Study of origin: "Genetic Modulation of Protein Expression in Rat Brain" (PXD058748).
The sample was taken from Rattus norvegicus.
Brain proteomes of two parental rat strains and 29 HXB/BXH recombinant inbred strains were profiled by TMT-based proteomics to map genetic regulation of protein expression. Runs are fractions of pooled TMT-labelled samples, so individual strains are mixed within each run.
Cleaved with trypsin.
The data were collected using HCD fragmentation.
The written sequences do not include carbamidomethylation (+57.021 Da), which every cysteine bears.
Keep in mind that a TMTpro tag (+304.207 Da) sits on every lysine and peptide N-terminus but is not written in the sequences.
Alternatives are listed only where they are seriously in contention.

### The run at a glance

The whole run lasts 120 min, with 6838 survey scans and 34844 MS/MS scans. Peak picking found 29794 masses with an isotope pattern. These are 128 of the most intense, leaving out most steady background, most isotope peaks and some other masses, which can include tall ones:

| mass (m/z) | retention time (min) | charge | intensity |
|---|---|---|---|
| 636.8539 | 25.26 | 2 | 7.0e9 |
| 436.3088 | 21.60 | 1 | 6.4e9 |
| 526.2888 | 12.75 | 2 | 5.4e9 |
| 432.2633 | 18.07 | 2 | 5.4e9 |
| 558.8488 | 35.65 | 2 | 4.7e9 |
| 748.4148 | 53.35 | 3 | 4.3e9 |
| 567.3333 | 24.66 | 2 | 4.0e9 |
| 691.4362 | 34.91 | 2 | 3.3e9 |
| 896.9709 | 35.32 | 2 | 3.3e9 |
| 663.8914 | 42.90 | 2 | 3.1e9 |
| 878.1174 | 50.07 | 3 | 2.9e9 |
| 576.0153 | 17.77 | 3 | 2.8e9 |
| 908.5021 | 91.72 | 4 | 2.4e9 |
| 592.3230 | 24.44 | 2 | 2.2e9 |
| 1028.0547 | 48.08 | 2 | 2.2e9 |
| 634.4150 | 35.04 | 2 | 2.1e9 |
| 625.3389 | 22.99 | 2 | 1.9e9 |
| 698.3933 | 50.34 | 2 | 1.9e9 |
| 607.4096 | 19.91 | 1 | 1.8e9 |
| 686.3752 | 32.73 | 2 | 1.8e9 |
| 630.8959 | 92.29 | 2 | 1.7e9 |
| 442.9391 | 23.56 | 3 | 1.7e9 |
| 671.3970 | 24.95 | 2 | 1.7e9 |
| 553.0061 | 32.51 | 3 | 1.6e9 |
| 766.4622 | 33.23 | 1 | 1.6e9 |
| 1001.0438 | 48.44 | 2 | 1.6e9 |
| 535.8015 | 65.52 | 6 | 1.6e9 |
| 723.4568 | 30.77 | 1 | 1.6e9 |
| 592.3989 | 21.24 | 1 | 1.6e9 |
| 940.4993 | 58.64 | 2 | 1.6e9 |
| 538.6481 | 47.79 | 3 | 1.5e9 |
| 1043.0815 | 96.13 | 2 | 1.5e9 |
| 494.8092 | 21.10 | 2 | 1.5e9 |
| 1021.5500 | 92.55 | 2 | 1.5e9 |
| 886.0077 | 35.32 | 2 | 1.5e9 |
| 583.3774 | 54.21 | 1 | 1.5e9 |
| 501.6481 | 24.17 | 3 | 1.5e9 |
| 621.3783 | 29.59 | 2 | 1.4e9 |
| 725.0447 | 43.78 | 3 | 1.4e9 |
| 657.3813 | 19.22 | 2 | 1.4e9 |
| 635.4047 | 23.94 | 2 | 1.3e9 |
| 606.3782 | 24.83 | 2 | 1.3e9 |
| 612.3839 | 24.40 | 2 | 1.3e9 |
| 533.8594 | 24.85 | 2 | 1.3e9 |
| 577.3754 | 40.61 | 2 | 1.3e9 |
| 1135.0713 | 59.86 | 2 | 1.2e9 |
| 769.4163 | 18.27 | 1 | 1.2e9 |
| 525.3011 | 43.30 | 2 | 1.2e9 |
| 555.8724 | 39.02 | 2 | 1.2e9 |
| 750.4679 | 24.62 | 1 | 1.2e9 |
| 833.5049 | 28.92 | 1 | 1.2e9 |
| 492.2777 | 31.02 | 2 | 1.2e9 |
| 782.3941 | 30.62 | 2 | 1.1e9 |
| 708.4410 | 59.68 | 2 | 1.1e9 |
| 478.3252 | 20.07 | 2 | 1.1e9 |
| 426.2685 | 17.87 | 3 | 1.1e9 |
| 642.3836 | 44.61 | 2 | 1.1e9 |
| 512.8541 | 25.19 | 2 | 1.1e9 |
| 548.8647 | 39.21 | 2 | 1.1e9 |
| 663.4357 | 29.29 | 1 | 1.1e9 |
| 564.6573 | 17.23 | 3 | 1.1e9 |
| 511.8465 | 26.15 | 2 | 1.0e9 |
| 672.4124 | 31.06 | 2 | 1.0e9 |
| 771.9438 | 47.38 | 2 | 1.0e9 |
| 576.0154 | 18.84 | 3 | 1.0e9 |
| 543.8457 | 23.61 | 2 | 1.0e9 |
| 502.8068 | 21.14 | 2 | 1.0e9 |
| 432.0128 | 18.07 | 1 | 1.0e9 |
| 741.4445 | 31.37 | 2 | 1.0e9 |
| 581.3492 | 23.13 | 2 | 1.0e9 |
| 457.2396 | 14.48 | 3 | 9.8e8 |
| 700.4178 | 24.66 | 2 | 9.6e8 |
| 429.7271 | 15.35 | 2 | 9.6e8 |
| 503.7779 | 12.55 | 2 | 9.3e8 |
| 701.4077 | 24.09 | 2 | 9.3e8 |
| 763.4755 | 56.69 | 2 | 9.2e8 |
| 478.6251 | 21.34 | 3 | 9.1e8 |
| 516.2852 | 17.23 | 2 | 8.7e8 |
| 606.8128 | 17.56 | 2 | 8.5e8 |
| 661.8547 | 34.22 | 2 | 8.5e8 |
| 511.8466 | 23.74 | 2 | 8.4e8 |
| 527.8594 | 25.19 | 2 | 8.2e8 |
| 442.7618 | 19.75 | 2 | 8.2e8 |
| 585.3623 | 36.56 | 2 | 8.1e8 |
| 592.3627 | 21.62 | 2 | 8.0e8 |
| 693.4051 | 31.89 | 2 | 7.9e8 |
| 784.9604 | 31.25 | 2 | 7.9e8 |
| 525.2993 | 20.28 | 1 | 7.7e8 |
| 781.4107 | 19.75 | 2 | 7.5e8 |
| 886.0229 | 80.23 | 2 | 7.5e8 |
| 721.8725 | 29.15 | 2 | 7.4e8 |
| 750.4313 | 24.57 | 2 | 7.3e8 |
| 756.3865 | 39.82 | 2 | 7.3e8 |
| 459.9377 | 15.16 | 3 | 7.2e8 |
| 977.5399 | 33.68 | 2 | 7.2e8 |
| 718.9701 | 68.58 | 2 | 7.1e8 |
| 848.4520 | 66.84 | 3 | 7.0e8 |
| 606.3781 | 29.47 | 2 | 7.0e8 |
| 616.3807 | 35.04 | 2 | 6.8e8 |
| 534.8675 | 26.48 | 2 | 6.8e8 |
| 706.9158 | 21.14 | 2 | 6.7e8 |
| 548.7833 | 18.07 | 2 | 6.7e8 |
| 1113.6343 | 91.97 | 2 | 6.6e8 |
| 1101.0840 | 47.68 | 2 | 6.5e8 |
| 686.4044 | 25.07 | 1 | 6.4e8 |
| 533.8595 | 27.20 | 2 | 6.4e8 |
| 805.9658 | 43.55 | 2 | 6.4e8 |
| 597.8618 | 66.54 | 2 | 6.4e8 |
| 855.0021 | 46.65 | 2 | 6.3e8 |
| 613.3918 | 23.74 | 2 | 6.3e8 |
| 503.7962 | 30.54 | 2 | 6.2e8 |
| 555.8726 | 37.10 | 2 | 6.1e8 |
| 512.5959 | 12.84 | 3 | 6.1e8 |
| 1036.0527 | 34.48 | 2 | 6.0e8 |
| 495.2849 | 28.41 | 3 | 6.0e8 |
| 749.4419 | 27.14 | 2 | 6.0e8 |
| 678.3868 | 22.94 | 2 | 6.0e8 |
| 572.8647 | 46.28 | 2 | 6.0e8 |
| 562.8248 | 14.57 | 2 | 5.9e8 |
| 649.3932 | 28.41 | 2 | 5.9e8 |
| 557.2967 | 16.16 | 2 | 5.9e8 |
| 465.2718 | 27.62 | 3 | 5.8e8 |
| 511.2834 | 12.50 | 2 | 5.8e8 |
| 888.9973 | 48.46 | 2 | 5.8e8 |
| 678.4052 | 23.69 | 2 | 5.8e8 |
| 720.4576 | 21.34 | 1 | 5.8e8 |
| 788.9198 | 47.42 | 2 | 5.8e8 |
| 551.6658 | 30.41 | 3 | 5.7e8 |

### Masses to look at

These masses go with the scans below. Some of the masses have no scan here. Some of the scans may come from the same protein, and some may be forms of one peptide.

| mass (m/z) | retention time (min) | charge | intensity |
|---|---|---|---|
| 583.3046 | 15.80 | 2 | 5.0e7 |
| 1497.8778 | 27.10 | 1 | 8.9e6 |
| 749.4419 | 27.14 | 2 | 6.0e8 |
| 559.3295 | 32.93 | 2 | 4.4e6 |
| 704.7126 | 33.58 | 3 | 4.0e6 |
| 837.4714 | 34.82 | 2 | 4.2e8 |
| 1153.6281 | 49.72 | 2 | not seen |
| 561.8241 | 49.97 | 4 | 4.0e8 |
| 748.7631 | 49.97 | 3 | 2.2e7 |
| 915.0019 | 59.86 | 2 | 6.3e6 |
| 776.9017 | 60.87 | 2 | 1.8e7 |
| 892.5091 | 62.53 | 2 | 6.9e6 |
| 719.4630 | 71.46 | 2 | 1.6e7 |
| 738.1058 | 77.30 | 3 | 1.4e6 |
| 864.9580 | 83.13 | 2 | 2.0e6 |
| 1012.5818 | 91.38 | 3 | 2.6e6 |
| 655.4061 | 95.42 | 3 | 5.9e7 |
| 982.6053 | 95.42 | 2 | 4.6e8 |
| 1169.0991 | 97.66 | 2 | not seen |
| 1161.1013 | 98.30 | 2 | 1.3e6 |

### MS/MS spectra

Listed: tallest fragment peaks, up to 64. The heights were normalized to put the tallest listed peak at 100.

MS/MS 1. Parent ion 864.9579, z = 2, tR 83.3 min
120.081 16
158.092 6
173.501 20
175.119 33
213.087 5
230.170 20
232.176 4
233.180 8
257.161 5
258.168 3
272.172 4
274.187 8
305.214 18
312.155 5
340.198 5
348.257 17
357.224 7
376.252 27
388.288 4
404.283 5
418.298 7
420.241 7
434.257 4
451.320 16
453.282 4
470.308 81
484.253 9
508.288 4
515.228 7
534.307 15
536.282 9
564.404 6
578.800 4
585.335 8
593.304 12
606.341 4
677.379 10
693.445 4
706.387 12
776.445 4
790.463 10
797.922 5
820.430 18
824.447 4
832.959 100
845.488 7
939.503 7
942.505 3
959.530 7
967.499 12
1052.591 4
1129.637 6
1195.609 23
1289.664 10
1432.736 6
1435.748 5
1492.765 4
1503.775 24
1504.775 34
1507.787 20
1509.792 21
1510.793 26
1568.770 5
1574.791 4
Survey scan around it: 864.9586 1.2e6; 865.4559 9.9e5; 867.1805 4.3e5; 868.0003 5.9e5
Plausible peptides:
1. ACGLNFIDLM(ox)VR [99%]
From: Vesicle amine transport 1-like (Vat1l, M0R3N4)
Ions assigned:
p-CH4SO^2 832.96
y4-CH4SO 470.31
y1 175.12
b1 376.25
b8 1195.61
b5 820.43
cleaved tag 305.21
a1 348.26
imm(F) 120.08
y4 534.31
b3 593.30
b4 706.39
b6 967.50
y11-CH4SO 1289.66
b2 536.28
y5-CH4SO 585.34
y2 274.19
y3-CH4SO 357.22
y8-CH4SO 959.53
a6 939.50
y7-CH4SO 845.49
y1-NH3 158.09
y10-CH4SO 1129.64
y2-NH3 257.16
a2 508.29

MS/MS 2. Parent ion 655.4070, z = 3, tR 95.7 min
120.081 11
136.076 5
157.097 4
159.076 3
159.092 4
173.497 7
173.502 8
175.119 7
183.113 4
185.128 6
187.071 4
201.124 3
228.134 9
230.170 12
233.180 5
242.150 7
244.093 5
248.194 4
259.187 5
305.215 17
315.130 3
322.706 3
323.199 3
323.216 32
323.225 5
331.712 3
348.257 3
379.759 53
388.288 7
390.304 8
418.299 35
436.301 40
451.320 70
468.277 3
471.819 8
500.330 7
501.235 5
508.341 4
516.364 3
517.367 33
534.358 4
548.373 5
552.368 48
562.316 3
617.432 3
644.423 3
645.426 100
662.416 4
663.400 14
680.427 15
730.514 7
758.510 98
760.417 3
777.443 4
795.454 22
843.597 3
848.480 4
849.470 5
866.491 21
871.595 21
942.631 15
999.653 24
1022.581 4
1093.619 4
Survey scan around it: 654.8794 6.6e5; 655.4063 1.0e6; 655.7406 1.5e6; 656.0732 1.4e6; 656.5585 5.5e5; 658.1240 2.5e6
Plausible peptides:
1. IVQLLAGVADQTK [99%]
From: Electrogenic aspartate/glutamate antiporter SLC25A12, mitochondrial (Slc25a12, F1LX07)
Ions assigned:
b3 645.43
b4 758.51
y1 451.32
y2 552.37
b1 418.30
b2 517.37
b7 999.65
y4 795.45
y5 866.49
b5 871.60
cleaved tag 305.22
b6 942.63
y3 680.43
y3-NH3 663.40
internal-VQ 228.13
a1 390.30
a4 730.51
internal-QL 242.15
internal-LA 185.13
internal-DQ 244.09
y5-NH3 849.47
y5-H2O 848.48
internal-GV 157.10
internal-AD 187.07
y4-H2O 777.44
y7 1022.58
y3-H2O 662.42
y2-H2O 534.36
y8 1093.62
a3 617.43
internal-AD-CO 159.08
y3-H2O^2 331.71
internal-ADQ 315.13
a5 843.60

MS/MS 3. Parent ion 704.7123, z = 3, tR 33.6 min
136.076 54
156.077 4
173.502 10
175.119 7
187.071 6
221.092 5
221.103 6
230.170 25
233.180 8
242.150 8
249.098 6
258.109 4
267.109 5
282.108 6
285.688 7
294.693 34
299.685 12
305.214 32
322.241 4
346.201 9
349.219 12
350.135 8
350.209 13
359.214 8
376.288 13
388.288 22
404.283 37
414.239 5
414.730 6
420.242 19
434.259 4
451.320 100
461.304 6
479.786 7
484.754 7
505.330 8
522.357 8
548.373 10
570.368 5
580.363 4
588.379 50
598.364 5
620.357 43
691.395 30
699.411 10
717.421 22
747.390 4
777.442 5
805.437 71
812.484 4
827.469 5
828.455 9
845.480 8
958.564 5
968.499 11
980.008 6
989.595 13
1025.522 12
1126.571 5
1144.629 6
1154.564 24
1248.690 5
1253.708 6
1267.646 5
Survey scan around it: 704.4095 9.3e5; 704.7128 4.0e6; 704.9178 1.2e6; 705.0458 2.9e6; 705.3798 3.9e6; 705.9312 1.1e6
Plausible peptides:
1. VTDANYGELQEHK [99%]
From: V-set and transmembrane domain-containing protein 2A (Vstm2a, A6JPX3)
Ions assigned:
y1 451.32
b5 805.44
imm(Y) 136.08
y2 588.38
b3 620.36
b1 404.28
y2^2 294.69
cleaved tag 305.21
b4 691.40
b8 1154.56
y3 717.42
a1 376.29
y3-H2O^2 350.21
b7 1025.52
b6 968.50
y3-H2O 699.41
y4-NH3 828.46
internal-YGE 350.14
y4 845.48
internal-LQ 242.15
y3^2 359.21
b2 505.33
y5^2 479.79
internal-EH-H2O 249.10
y7 1144.63
internal-DA 187.07
y4-NH3^2 414.73
b9 1267.65
y4-H2O^2 414.24
internal-EH 267.11
a5 777.44
a8 1126.57
y2-H2O 570.37
y5 958.56
internal-YG 221.09
y4-H2O 827.47
internal-QE 258.11

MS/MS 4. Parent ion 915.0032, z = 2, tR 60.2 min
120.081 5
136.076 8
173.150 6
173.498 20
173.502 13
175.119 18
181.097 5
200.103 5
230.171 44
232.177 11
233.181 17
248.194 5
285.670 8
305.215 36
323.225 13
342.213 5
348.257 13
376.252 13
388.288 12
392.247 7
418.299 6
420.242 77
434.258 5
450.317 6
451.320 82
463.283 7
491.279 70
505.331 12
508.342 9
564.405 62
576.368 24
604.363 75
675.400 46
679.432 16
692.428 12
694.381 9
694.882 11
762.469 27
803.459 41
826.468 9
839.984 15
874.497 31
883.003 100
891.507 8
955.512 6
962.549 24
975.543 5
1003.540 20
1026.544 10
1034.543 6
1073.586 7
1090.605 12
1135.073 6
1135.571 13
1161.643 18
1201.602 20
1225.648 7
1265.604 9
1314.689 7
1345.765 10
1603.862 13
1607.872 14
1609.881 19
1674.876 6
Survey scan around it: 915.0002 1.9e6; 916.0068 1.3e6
Plausible peptides:
1. DAIAQAEM(ox)DLK [99%]
From: Calcium uniporter protein (Mcu, A6K3V1)
Ions assigned:
p-CH4SO^2 883.00
y1 451.32
b1 420.24
b3 604.36
b2 491.28
y2 564.41
b4 675.40
b5 803.46
cleaved tag 305.22
b6 874.50
y4-CH4SO 762.47
a3 576.37
y6-CH4SO 962.55
b9-CH4SO 1201.60
b7 1003.54
y8-CH4SO 1161.64
y3 679.43
y7-CH4SO 1090.61
y10-CH4SO 1345.77
y6 1026.54
b9 1265.60
y4 826.47
y5-CH4SO 891.51
a1 392.25
y8 1225.65
a2 463.28
b10-CH4SO 1314.69
y5 955.51
a7 975.54
internal-AQ 200.10

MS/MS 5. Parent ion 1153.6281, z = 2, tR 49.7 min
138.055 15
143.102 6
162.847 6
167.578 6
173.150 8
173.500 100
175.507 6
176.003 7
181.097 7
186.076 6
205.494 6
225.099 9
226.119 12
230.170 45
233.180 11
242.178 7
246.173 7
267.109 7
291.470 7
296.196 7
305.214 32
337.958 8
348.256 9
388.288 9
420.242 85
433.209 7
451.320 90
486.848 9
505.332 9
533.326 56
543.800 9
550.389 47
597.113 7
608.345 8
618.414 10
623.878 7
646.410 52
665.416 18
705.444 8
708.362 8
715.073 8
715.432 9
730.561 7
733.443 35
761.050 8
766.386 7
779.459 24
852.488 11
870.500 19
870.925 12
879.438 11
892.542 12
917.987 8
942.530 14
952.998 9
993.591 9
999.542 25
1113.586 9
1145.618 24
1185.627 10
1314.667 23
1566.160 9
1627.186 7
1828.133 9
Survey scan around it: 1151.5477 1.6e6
Plausible peptides:
1. DLLSHENAETLNDVK [99%]
From: Calcium uniporter protein (Mcu, A6K3V1)
Ions assigned:
y1 451.32
b1 420.24
b2 533.33
b3 646.41
y2 550.39
b4 733.44
cleaved tag 305.21
b6 999.54
y4 779.46
b5 870.50
y3 665.42
y5 892.54
b5-H2O 852.49
a3 618.41
a2 505.33
b4-H2O 715.43
internal-SH 225.10
b7 1113.59
y6 993.59
a4 705.44
internal-HE 267.11

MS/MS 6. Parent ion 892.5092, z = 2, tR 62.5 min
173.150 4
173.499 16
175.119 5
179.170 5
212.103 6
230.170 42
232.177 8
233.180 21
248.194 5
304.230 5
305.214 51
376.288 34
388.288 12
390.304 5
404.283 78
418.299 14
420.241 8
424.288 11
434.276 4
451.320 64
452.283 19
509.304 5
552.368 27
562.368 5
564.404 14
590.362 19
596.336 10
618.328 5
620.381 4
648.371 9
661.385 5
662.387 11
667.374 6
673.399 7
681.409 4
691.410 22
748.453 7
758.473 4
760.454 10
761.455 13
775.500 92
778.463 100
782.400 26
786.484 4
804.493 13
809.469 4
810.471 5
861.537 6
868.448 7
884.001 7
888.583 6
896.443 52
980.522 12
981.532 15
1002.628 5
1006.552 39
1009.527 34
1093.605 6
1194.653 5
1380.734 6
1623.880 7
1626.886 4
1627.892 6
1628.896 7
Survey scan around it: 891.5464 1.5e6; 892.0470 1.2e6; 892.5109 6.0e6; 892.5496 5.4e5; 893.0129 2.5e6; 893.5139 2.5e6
Plausible peptides:
1. FGSADNIPNLK [99%]
From: Transmembrane and coiled-coil domain family 1 (Tmcc1, D3ZH14)
Ions assigned:
y4 775.50
y1 451.32
b6 896.44
cleaved tag 305.21
b7 1009.53
b5 782.40
b1 452.28
a7 981.53
y2 564.40
a1 424.29
b3 596.34
p-NH3^2 884.00
a6 868.45
b4 667.37
y5 888.58
b2 509.30
y6 1002.63
y4-NH3 758.47

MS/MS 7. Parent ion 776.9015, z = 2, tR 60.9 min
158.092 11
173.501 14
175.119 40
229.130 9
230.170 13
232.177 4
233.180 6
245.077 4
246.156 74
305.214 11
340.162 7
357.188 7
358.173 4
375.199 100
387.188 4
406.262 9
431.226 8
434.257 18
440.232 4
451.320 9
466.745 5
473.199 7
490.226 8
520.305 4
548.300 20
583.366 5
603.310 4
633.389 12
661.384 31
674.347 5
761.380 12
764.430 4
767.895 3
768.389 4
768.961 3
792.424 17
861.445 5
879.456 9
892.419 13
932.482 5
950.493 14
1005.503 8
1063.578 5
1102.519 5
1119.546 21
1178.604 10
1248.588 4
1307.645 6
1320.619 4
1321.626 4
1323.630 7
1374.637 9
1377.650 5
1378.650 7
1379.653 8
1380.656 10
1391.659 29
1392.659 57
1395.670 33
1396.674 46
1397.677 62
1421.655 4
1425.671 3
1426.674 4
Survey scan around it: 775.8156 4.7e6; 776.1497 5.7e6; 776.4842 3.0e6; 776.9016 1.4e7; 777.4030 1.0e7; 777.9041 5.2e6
Plausible peptides:
1. ENLMSALDEAR [99%]
From: Trifunctional purine biosynthetic protein adenosine-3 (Gart, A6JLG8)
Ions assigned:
y3 375.20
y2 246.16
y1 175.12
b3 661.38
y10 1119.55
b2 548.30
b1 434.26
b4 792.42
b6 950.49
y8 892.42
y7 761.38
a3 633.39
y1-NH3 158.09
cleaved tag 305.21
b8 1178.60
y2-NH3 229.13
a1 406.26
b5 879.46
y4 490.23
y9 1005.50
y4-NH3 473.20
y3-H2O 357.19
b9 1307.65
b5-H2O 861.45
b6-H2O 932.48
y6 674.35
b7 1063.58
y10-NH3 1102.52
internal-DE 245.08
p-NH3^2 768.39
a4 764.43
a2 520.31
y5 603.31
y3-NH3 358.17
internal-SALD 387.19
p-H2O^2 767.90

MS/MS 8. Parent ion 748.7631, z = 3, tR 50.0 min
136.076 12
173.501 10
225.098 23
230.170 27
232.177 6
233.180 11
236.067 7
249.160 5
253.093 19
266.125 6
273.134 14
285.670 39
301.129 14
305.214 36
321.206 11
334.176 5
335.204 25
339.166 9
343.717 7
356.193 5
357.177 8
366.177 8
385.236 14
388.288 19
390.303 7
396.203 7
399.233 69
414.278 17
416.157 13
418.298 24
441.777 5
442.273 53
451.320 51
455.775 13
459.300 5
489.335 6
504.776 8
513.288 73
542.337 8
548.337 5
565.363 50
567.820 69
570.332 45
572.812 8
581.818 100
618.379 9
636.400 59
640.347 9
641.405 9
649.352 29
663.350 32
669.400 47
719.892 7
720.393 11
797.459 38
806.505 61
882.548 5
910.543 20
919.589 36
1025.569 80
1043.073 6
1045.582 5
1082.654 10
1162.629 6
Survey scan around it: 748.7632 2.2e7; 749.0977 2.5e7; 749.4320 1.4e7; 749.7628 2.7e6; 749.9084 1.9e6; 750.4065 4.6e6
Plausible peptides:
1. HQVQIDHYLGLANK [99%]
From: Reticulon-4 (Rtn4, Q9JK11)
Ions assigned:
b7^2 581.82
b6 1025.57
b6^2 513.29
b4^2 399.23
y5 806.51
y3 636.40
b1 442.27
y1 451.32
y2 565.36
b3 669.40
b2 570.33
b2^2 285.67
b4 797.46
y6 919.59
cleaved tag 305.21
b8^2 663.35
b3^2 335.20
internal-DH-CO 225.10
b5 910.54
internal-DH 253.09
a1 414.28
internal-HY 301.13
internal-HY-CO 273.13
b5^2 455.78
internal-DHY 416.16
imm(Y) 136.08
b9^2 13C 720.39
y7 1082.65
a3 641.41
b6-NH3^2 504.78
internal-QID 357.18
a2 542.34
internal-IDH 366.18
b7-H2O^2 572.81
b9^2 719.89
b7 1162.63
internal-QVQ 356.19
internal-YLG 334.18
y2-NH3 548.34
a5 882.55

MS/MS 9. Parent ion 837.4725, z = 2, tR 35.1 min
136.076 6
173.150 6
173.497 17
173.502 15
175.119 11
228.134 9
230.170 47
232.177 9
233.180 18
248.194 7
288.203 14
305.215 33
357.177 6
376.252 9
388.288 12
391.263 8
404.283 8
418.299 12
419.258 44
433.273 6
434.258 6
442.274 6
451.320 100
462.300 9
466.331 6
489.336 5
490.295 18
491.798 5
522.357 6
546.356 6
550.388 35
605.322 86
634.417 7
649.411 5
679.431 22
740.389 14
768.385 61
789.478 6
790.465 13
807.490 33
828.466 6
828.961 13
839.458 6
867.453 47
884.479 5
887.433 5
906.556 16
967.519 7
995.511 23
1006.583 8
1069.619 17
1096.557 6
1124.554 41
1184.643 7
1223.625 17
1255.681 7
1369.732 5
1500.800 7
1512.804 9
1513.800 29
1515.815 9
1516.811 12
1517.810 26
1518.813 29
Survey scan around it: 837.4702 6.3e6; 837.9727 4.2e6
Plausible peptides:
1. NADYVQEVK [99%]
From: Vesicle amine transport 1-like (Vat1l, M0R3N4)
Ions assigned:
y1 451.32
b3 605.32
b4 768.39
b5 867.45
b1 419.26
b7 1124.55
y2 550.39
cleaved tag 305.22
y4 807.49
b6 995.51
y3 679.43
b2 490.30
y6 1069.62
b8 1223.63
y5 906.56
a4 740.39
p-NH3^2 828.96
y4-NH3 790.47
a2 462.30
internal-VQ 228.13
a1 391.26
y8 1255.68
y7 1184.64
a6 967.52
internal-VQE 357.18
a7 1096.56
p-H2O^2 828.47
y4-H2O 789.48
imm(Y) 136.08
a5 839.46

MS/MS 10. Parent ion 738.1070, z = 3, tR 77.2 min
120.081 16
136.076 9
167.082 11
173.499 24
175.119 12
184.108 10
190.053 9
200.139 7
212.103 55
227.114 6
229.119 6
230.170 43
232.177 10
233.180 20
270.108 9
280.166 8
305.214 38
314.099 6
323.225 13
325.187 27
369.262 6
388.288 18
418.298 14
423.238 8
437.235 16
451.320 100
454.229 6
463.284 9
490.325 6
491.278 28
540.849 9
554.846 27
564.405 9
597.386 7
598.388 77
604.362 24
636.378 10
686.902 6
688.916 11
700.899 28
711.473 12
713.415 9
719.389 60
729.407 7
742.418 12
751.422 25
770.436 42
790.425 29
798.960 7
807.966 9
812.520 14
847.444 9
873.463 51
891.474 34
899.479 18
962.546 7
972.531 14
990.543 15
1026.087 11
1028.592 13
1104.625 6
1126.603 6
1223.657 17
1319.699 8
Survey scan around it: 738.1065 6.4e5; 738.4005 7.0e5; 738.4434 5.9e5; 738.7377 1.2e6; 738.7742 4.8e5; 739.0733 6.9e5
Plausible peptides:
1. KLEEYETLFK [99%]
From: Disabled homolog 2-interacting protein (Dab2ip, Q6P730)
Ions assigned:
y1 451.32
y2 598.39
cleaved tag 305.21
b6^2 700.90
b4^2 554.85
b7^2 751.42
imm(F) 120.08
y4 812.52
y3 711.47
b7-H2O^2 742.42
b5^2 636.38
b8^2 807.97
imm(Y) 136.08
b8-H2O^2 798.96
y6 1104.63
b1^2 369.26
b3^2 490.33

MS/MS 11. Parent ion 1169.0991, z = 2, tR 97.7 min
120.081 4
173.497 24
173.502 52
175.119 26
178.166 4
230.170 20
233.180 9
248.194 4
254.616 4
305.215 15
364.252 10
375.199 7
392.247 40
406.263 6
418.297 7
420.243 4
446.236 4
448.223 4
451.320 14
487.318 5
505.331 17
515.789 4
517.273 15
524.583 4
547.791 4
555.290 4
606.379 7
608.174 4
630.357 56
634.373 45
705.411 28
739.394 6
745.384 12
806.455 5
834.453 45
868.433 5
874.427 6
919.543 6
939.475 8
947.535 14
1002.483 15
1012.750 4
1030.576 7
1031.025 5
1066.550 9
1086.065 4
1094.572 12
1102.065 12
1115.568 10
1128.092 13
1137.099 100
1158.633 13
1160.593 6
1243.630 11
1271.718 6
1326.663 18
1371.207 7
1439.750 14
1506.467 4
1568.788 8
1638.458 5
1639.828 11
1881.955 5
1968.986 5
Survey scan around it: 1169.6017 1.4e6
Plausible peptides:
1. SLEAELM(ox)QLQEDLAAAER [99%]
From: Myosin-11 (Fragments) (Myh11, Q63862)
Ions assigned:
p-CH4SO^2 1137.10
y6 630.36
b5 834.45
b3 634.37
b1 392.25
b4 705.41
y1 175.12
y12-CH4SO 1326.66
b2 505.33
y5 517.27
cleaved tag 305.22
y9 1002.48
b6 947.54
y13-CH4SO 1439.75
b8-CH4SO 1158.63
y7 745.38
b7 1094.57
y11 1243.63
y15-CH4SO 1639.83
a1 364.25
y10 1115.57
y14-CH4SO 1568.79
b7-CH4SO 1030.58
y3 375.20
a3 606.38
a6 919.54
y8 874.43
b9-CH4SO 1271.72
p-NH3^2 1160.59
y17-CH4SO 1881.96
a5 806.46
b2-H2O 487.32
y4 446.24

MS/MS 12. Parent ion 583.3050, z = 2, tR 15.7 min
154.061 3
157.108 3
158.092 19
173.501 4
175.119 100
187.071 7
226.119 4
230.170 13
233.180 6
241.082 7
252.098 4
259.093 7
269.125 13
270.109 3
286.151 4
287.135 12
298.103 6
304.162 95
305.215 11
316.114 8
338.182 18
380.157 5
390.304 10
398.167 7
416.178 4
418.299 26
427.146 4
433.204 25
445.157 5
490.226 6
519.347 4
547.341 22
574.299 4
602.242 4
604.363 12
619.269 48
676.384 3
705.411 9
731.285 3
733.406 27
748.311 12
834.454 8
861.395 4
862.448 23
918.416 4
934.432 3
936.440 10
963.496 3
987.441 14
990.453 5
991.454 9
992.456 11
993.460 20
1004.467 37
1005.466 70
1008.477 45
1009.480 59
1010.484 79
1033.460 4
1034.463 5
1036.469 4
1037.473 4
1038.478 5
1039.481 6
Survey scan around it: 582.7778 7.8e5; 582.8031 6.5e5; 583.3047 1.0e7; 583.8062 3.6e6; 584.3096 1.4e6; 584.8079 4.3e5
Plausible peptides:
1. LEEGEER [99%]
From: Disabled homolog 2-interacting protein (Dab2ip, Q6P730)
Ions assigned:
y1 175.12
y2 304.16
y5 619.27
b4 733.41
b1 418.30
y3 433.20
b5 862.45
b2 547.34
y1-NH3 158.09
y6 748.31
y2-NH3 287.14
cleaved tag 305.22
a1 390.30
a4 705.41
internal-EEG 316.11
a5 834.45
internal-EE-H2O 241.08
internal-EE 259.09
internal-EG 187.07
y4 490.23
internal-EEG-H2O 298.10
internal-EEGE 445.16
y5-NH3 602.24
a2 519.35
y2-H2O 286.15
p-H2O^2 574.30
y3-NH3 416.18
y1-H2O 157.11
y6-NH3 731.29
b3 676.38

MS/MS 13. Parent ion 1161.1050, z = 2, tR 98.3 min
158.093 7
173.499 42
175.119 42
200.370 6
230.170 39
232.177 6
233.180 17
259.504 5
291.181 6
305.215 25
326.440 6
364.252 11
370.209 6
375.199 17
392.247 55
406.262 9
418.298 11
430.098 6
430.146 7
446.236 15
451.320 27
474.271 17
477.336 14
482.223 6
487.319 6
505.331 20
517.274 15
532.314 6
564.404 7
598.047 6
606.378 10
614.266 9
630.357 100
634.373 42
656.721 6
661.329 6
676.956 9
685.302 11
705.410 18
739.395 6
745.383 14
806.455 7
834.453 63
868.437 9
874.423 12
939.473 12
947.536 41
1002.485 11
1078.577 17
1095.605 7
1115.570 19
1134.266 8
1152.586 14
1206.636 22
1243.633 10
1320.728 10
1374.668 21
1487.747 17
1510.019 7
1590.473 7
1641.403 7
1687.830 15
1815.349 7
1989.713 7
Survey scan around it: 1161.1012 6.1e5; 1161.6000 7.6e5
Relative to scan 11, the neutral mass is about 15.99 Da lighter. Recurring here: that scan's y4, y5, y6, y7, y8, y9, y10 and y11. Shifted by that mass: that scan's b7 to 1078.58.
Plausible peptides:
1. SLEAELMQLQEDLAAAER [99%]
From: Myosin-11 (Fragments) (Myh11, Q63862)
Ions assigned:
y6 630.36
b5 834.45
b1 392.25
y1 175.12
b3 634.37
b6 947.54
cleaved tag 305.22
b8 1206.64
y12 1374.67
b2 505.33
y10 1115.57
b4 705.41
y13 1487.75
y3 375.20
b7 1078.58
y4 446.24
y15 1687.83
y5 517.27
p-NH3^2 1152.59
y7 745.38
a2 477.34
y8 874.42
y9 1002.49
a1 364.25
y11 1243.63
a3 606.38
a5 806.46
y1-NH3 158.09
b2-H2O 487.32
internal-QLQ 370.21

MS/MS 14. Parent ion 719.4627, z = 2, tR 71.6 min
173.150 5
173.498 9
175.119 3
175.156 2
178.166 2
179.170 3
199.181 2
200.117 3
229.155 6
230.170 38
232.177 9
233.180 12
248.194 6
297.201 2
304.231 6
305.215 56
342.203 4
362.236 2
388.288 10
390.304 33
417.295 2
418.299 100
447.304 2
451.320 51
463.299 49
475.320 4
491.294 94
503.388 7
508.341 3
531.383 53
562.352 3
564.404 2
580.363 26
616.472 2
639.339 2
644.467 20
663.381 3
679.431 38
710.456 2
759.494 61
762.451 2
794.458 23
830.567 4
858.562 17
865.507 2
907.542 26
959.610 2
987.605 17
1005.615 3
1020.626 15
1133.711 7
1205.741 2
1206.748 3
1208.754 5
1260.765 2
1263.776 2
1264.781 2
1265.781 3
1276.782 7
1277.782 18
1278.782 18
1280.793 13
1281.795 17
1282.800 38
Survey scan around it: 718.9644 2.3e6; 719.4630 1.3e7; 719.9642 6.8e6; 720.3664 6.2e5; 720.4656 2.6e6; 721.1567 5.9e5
Plausible peptides:
1. LILDVEK [90%]
From: Vesicle amine transport 1-like (Vat1l, M0R3N4)
Ions assigned:
b1 418.30
b4 759.49
cleaved tag 305.22
b2 531.38
y1 451.32
y3 679.43
a1 390.30
y5 907.54
y2 580.36
y4 794.46
b3 644.47
b5 858.56
b6 987.61
y6 1020.63
a2 503.39
internal-ILD 342.20
a5 830.57
y2-H2O 562.35
p-H2O^2 710.46
a3 616.47
a6 959.61

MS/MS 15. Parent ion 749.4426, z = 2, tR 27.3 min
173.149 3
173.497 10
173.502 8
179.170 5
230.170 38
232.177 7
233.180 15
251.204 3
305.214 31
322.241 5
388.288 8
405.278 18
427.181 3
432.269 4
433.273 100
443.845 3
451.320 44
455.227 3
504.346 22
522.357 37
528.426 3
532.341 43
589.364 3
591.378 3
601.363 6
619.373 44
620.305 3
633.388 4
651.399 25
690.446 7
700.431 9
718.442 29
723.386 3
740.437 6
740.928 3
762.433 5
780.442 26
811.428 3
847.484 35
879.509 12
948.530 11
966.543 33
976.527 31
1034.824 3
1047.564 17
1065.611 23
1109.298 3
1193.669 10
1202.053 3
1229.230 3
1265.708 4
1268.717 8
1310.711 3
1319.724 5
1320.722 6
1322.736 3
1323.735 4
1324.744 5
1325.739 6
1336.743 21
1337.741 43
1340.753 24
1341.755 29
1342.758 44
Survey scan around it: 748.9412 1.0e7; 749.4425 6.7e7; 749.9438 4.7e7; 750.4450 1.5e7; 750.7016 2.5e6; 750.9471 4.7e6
Plausible peptides:
1. QVSVEEAK [99%]
From: Ras-related protein Ral-A (Rala, P63322)
Ions assigned:
b1 433.27
y1 451.32
b3 619.37
b2 532.34
y2 522.36
b5 847.48
y6 966.54
cleaved tag 305.21
b6 976.53
b4 718.44
y4 780.44
y3 651.40
y7 1065.61
a2 504.35
a1 405.28
b7 1047.56
y5 879.51
y6-H2O 948.53
b4-H2O 700.43
a4 690.45
b3-H2O 601.36
p-H2O^2 740.44
y4-H2O 762.43
y3-H2O 633.39
a3 591.38
p-NH3^2 740.93

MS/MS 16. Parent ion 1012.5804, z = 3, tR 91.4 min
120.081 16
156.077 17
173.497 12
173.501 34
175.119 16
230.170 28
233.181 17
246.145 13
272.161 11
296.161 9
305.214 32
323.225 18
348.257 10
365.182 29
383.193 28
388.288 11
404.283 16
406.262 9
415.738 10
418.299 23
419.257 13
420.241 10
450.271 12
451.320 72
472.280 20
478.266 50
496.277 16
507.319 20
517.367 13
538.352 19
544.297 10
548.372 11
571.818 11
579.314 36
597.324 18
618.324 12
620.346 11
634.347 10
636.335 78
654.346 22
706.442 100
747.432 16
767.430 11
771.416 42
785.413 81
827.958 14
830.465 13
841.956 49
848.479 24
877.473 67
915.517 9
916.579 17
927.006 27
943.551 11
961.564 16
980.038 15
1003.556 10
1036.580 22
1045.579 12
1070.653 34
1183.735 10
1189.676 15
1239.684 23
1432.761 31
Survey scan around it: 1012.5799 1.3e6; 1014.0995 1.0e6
Plausible peptides:
1. NGSALTILDQDHIAVLGPPLPASK [99%]
From: Nucleolar protein 11 (Nol11, A0A0G2K1A9)
Ions assigned:
y4 706.44
b12^2 785.41
y1 451.32
b14^2 877.47
b13^2 841.96
y8 1070.65
cleaved tag 305.21
b11 1432.76
b15^2 927.01
b6 848.48
y7^2 507.32
y2 538.35
y6 916.58
b5 747.43
b7 961.56
b9 1189.68
b6-H2O 830.47
b1 419.26
b7-H2O 943.55
internal-SAL 272.16
b4 634.35
b17-NH3^2 1003.56
y9 1183.74
y15-NH3^2 915.52

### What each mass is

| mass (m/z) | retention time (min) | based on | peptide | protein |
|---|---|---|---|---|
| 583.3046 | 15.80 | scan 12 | LEEGEER | Dab2ip |
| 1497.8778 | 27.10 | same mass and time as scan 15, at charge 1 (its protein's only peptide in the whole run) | QVSVEEAK | Rala (rests on one peptide) |
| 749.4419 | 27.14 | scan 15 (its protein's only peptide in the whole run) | QVSVEEAK | Rala (rests on one peptide) |
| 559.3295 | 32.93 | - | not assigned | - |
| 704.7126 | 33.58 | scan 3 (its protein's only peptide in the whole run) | VTDANYGELQEHK | Vstm2a (rests on one peptide) |
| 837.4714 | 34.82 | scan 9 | NADYVQEVK | Vat1l |
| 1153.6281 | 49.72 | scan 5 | DLLSHENAETLNDVK | Mcu |
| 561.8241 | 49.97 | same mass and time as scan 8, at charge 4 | HQVQIDHYLGLANK | Rtn4 |
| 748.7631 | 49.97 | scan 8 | HQVQIDHYLGLANK | Rtn4 |
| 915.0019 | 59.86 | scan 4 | DAIAQAEM(ox)DLK | Mcu |
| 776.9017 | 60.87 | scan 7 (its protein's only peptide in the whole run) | ENLMSALDEAR | Gart (rests on one peptide) |
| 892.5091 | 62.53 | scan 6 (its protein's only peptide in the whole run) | FGSADNIPNLK | Tmcc1 (rests on one peptide) |
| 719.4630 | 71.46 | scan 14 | LILDVEK | Vat1l |
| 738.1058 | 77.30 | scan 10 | KLEEYETLFK | Dab2ip |
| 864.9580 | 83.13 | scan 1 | ACGLNFIDLM(ox)VR | Vat1l |
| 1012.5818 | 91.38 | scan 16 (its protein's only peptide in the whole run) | NGSALTILDQDHIAVLGPPLPASK | Nol11 (rests on one peptide) |
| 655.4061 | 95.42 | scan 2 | IVQLLAGVADQTK | Slc25a12 |
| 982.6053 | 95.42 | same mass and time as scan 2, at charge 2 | IVQLLAGVADQTK | Slc25a12 |
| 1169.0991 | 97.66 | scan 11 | SLEAELM(ox)QLQEDLAAAER | Myh11 |
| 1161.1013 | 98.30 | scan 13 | SLEAELMQLQEDLAAAER | Myh11 |

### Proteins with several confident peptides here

- Scans 1, 9 and 14: 3 peptides of Vesicle amine transport 1-like (Vat1l, M0R3N4). These scans cover residues 75-86, 230-238 and 374-380 of its 417 residues.
- Scans 4 and 5: 2 peptides of Calcium uniporter protein (Mcu, A6K3V1). These scans cover residues 165-179 and 321-331 of its 350 residues.
- Scans 10 and 12: 2 peptides of Disabled homolog 2-interacting protein (Dab2ip, Q6P730). These scans cover residues 862-871 and 888-894 of its 996 residues.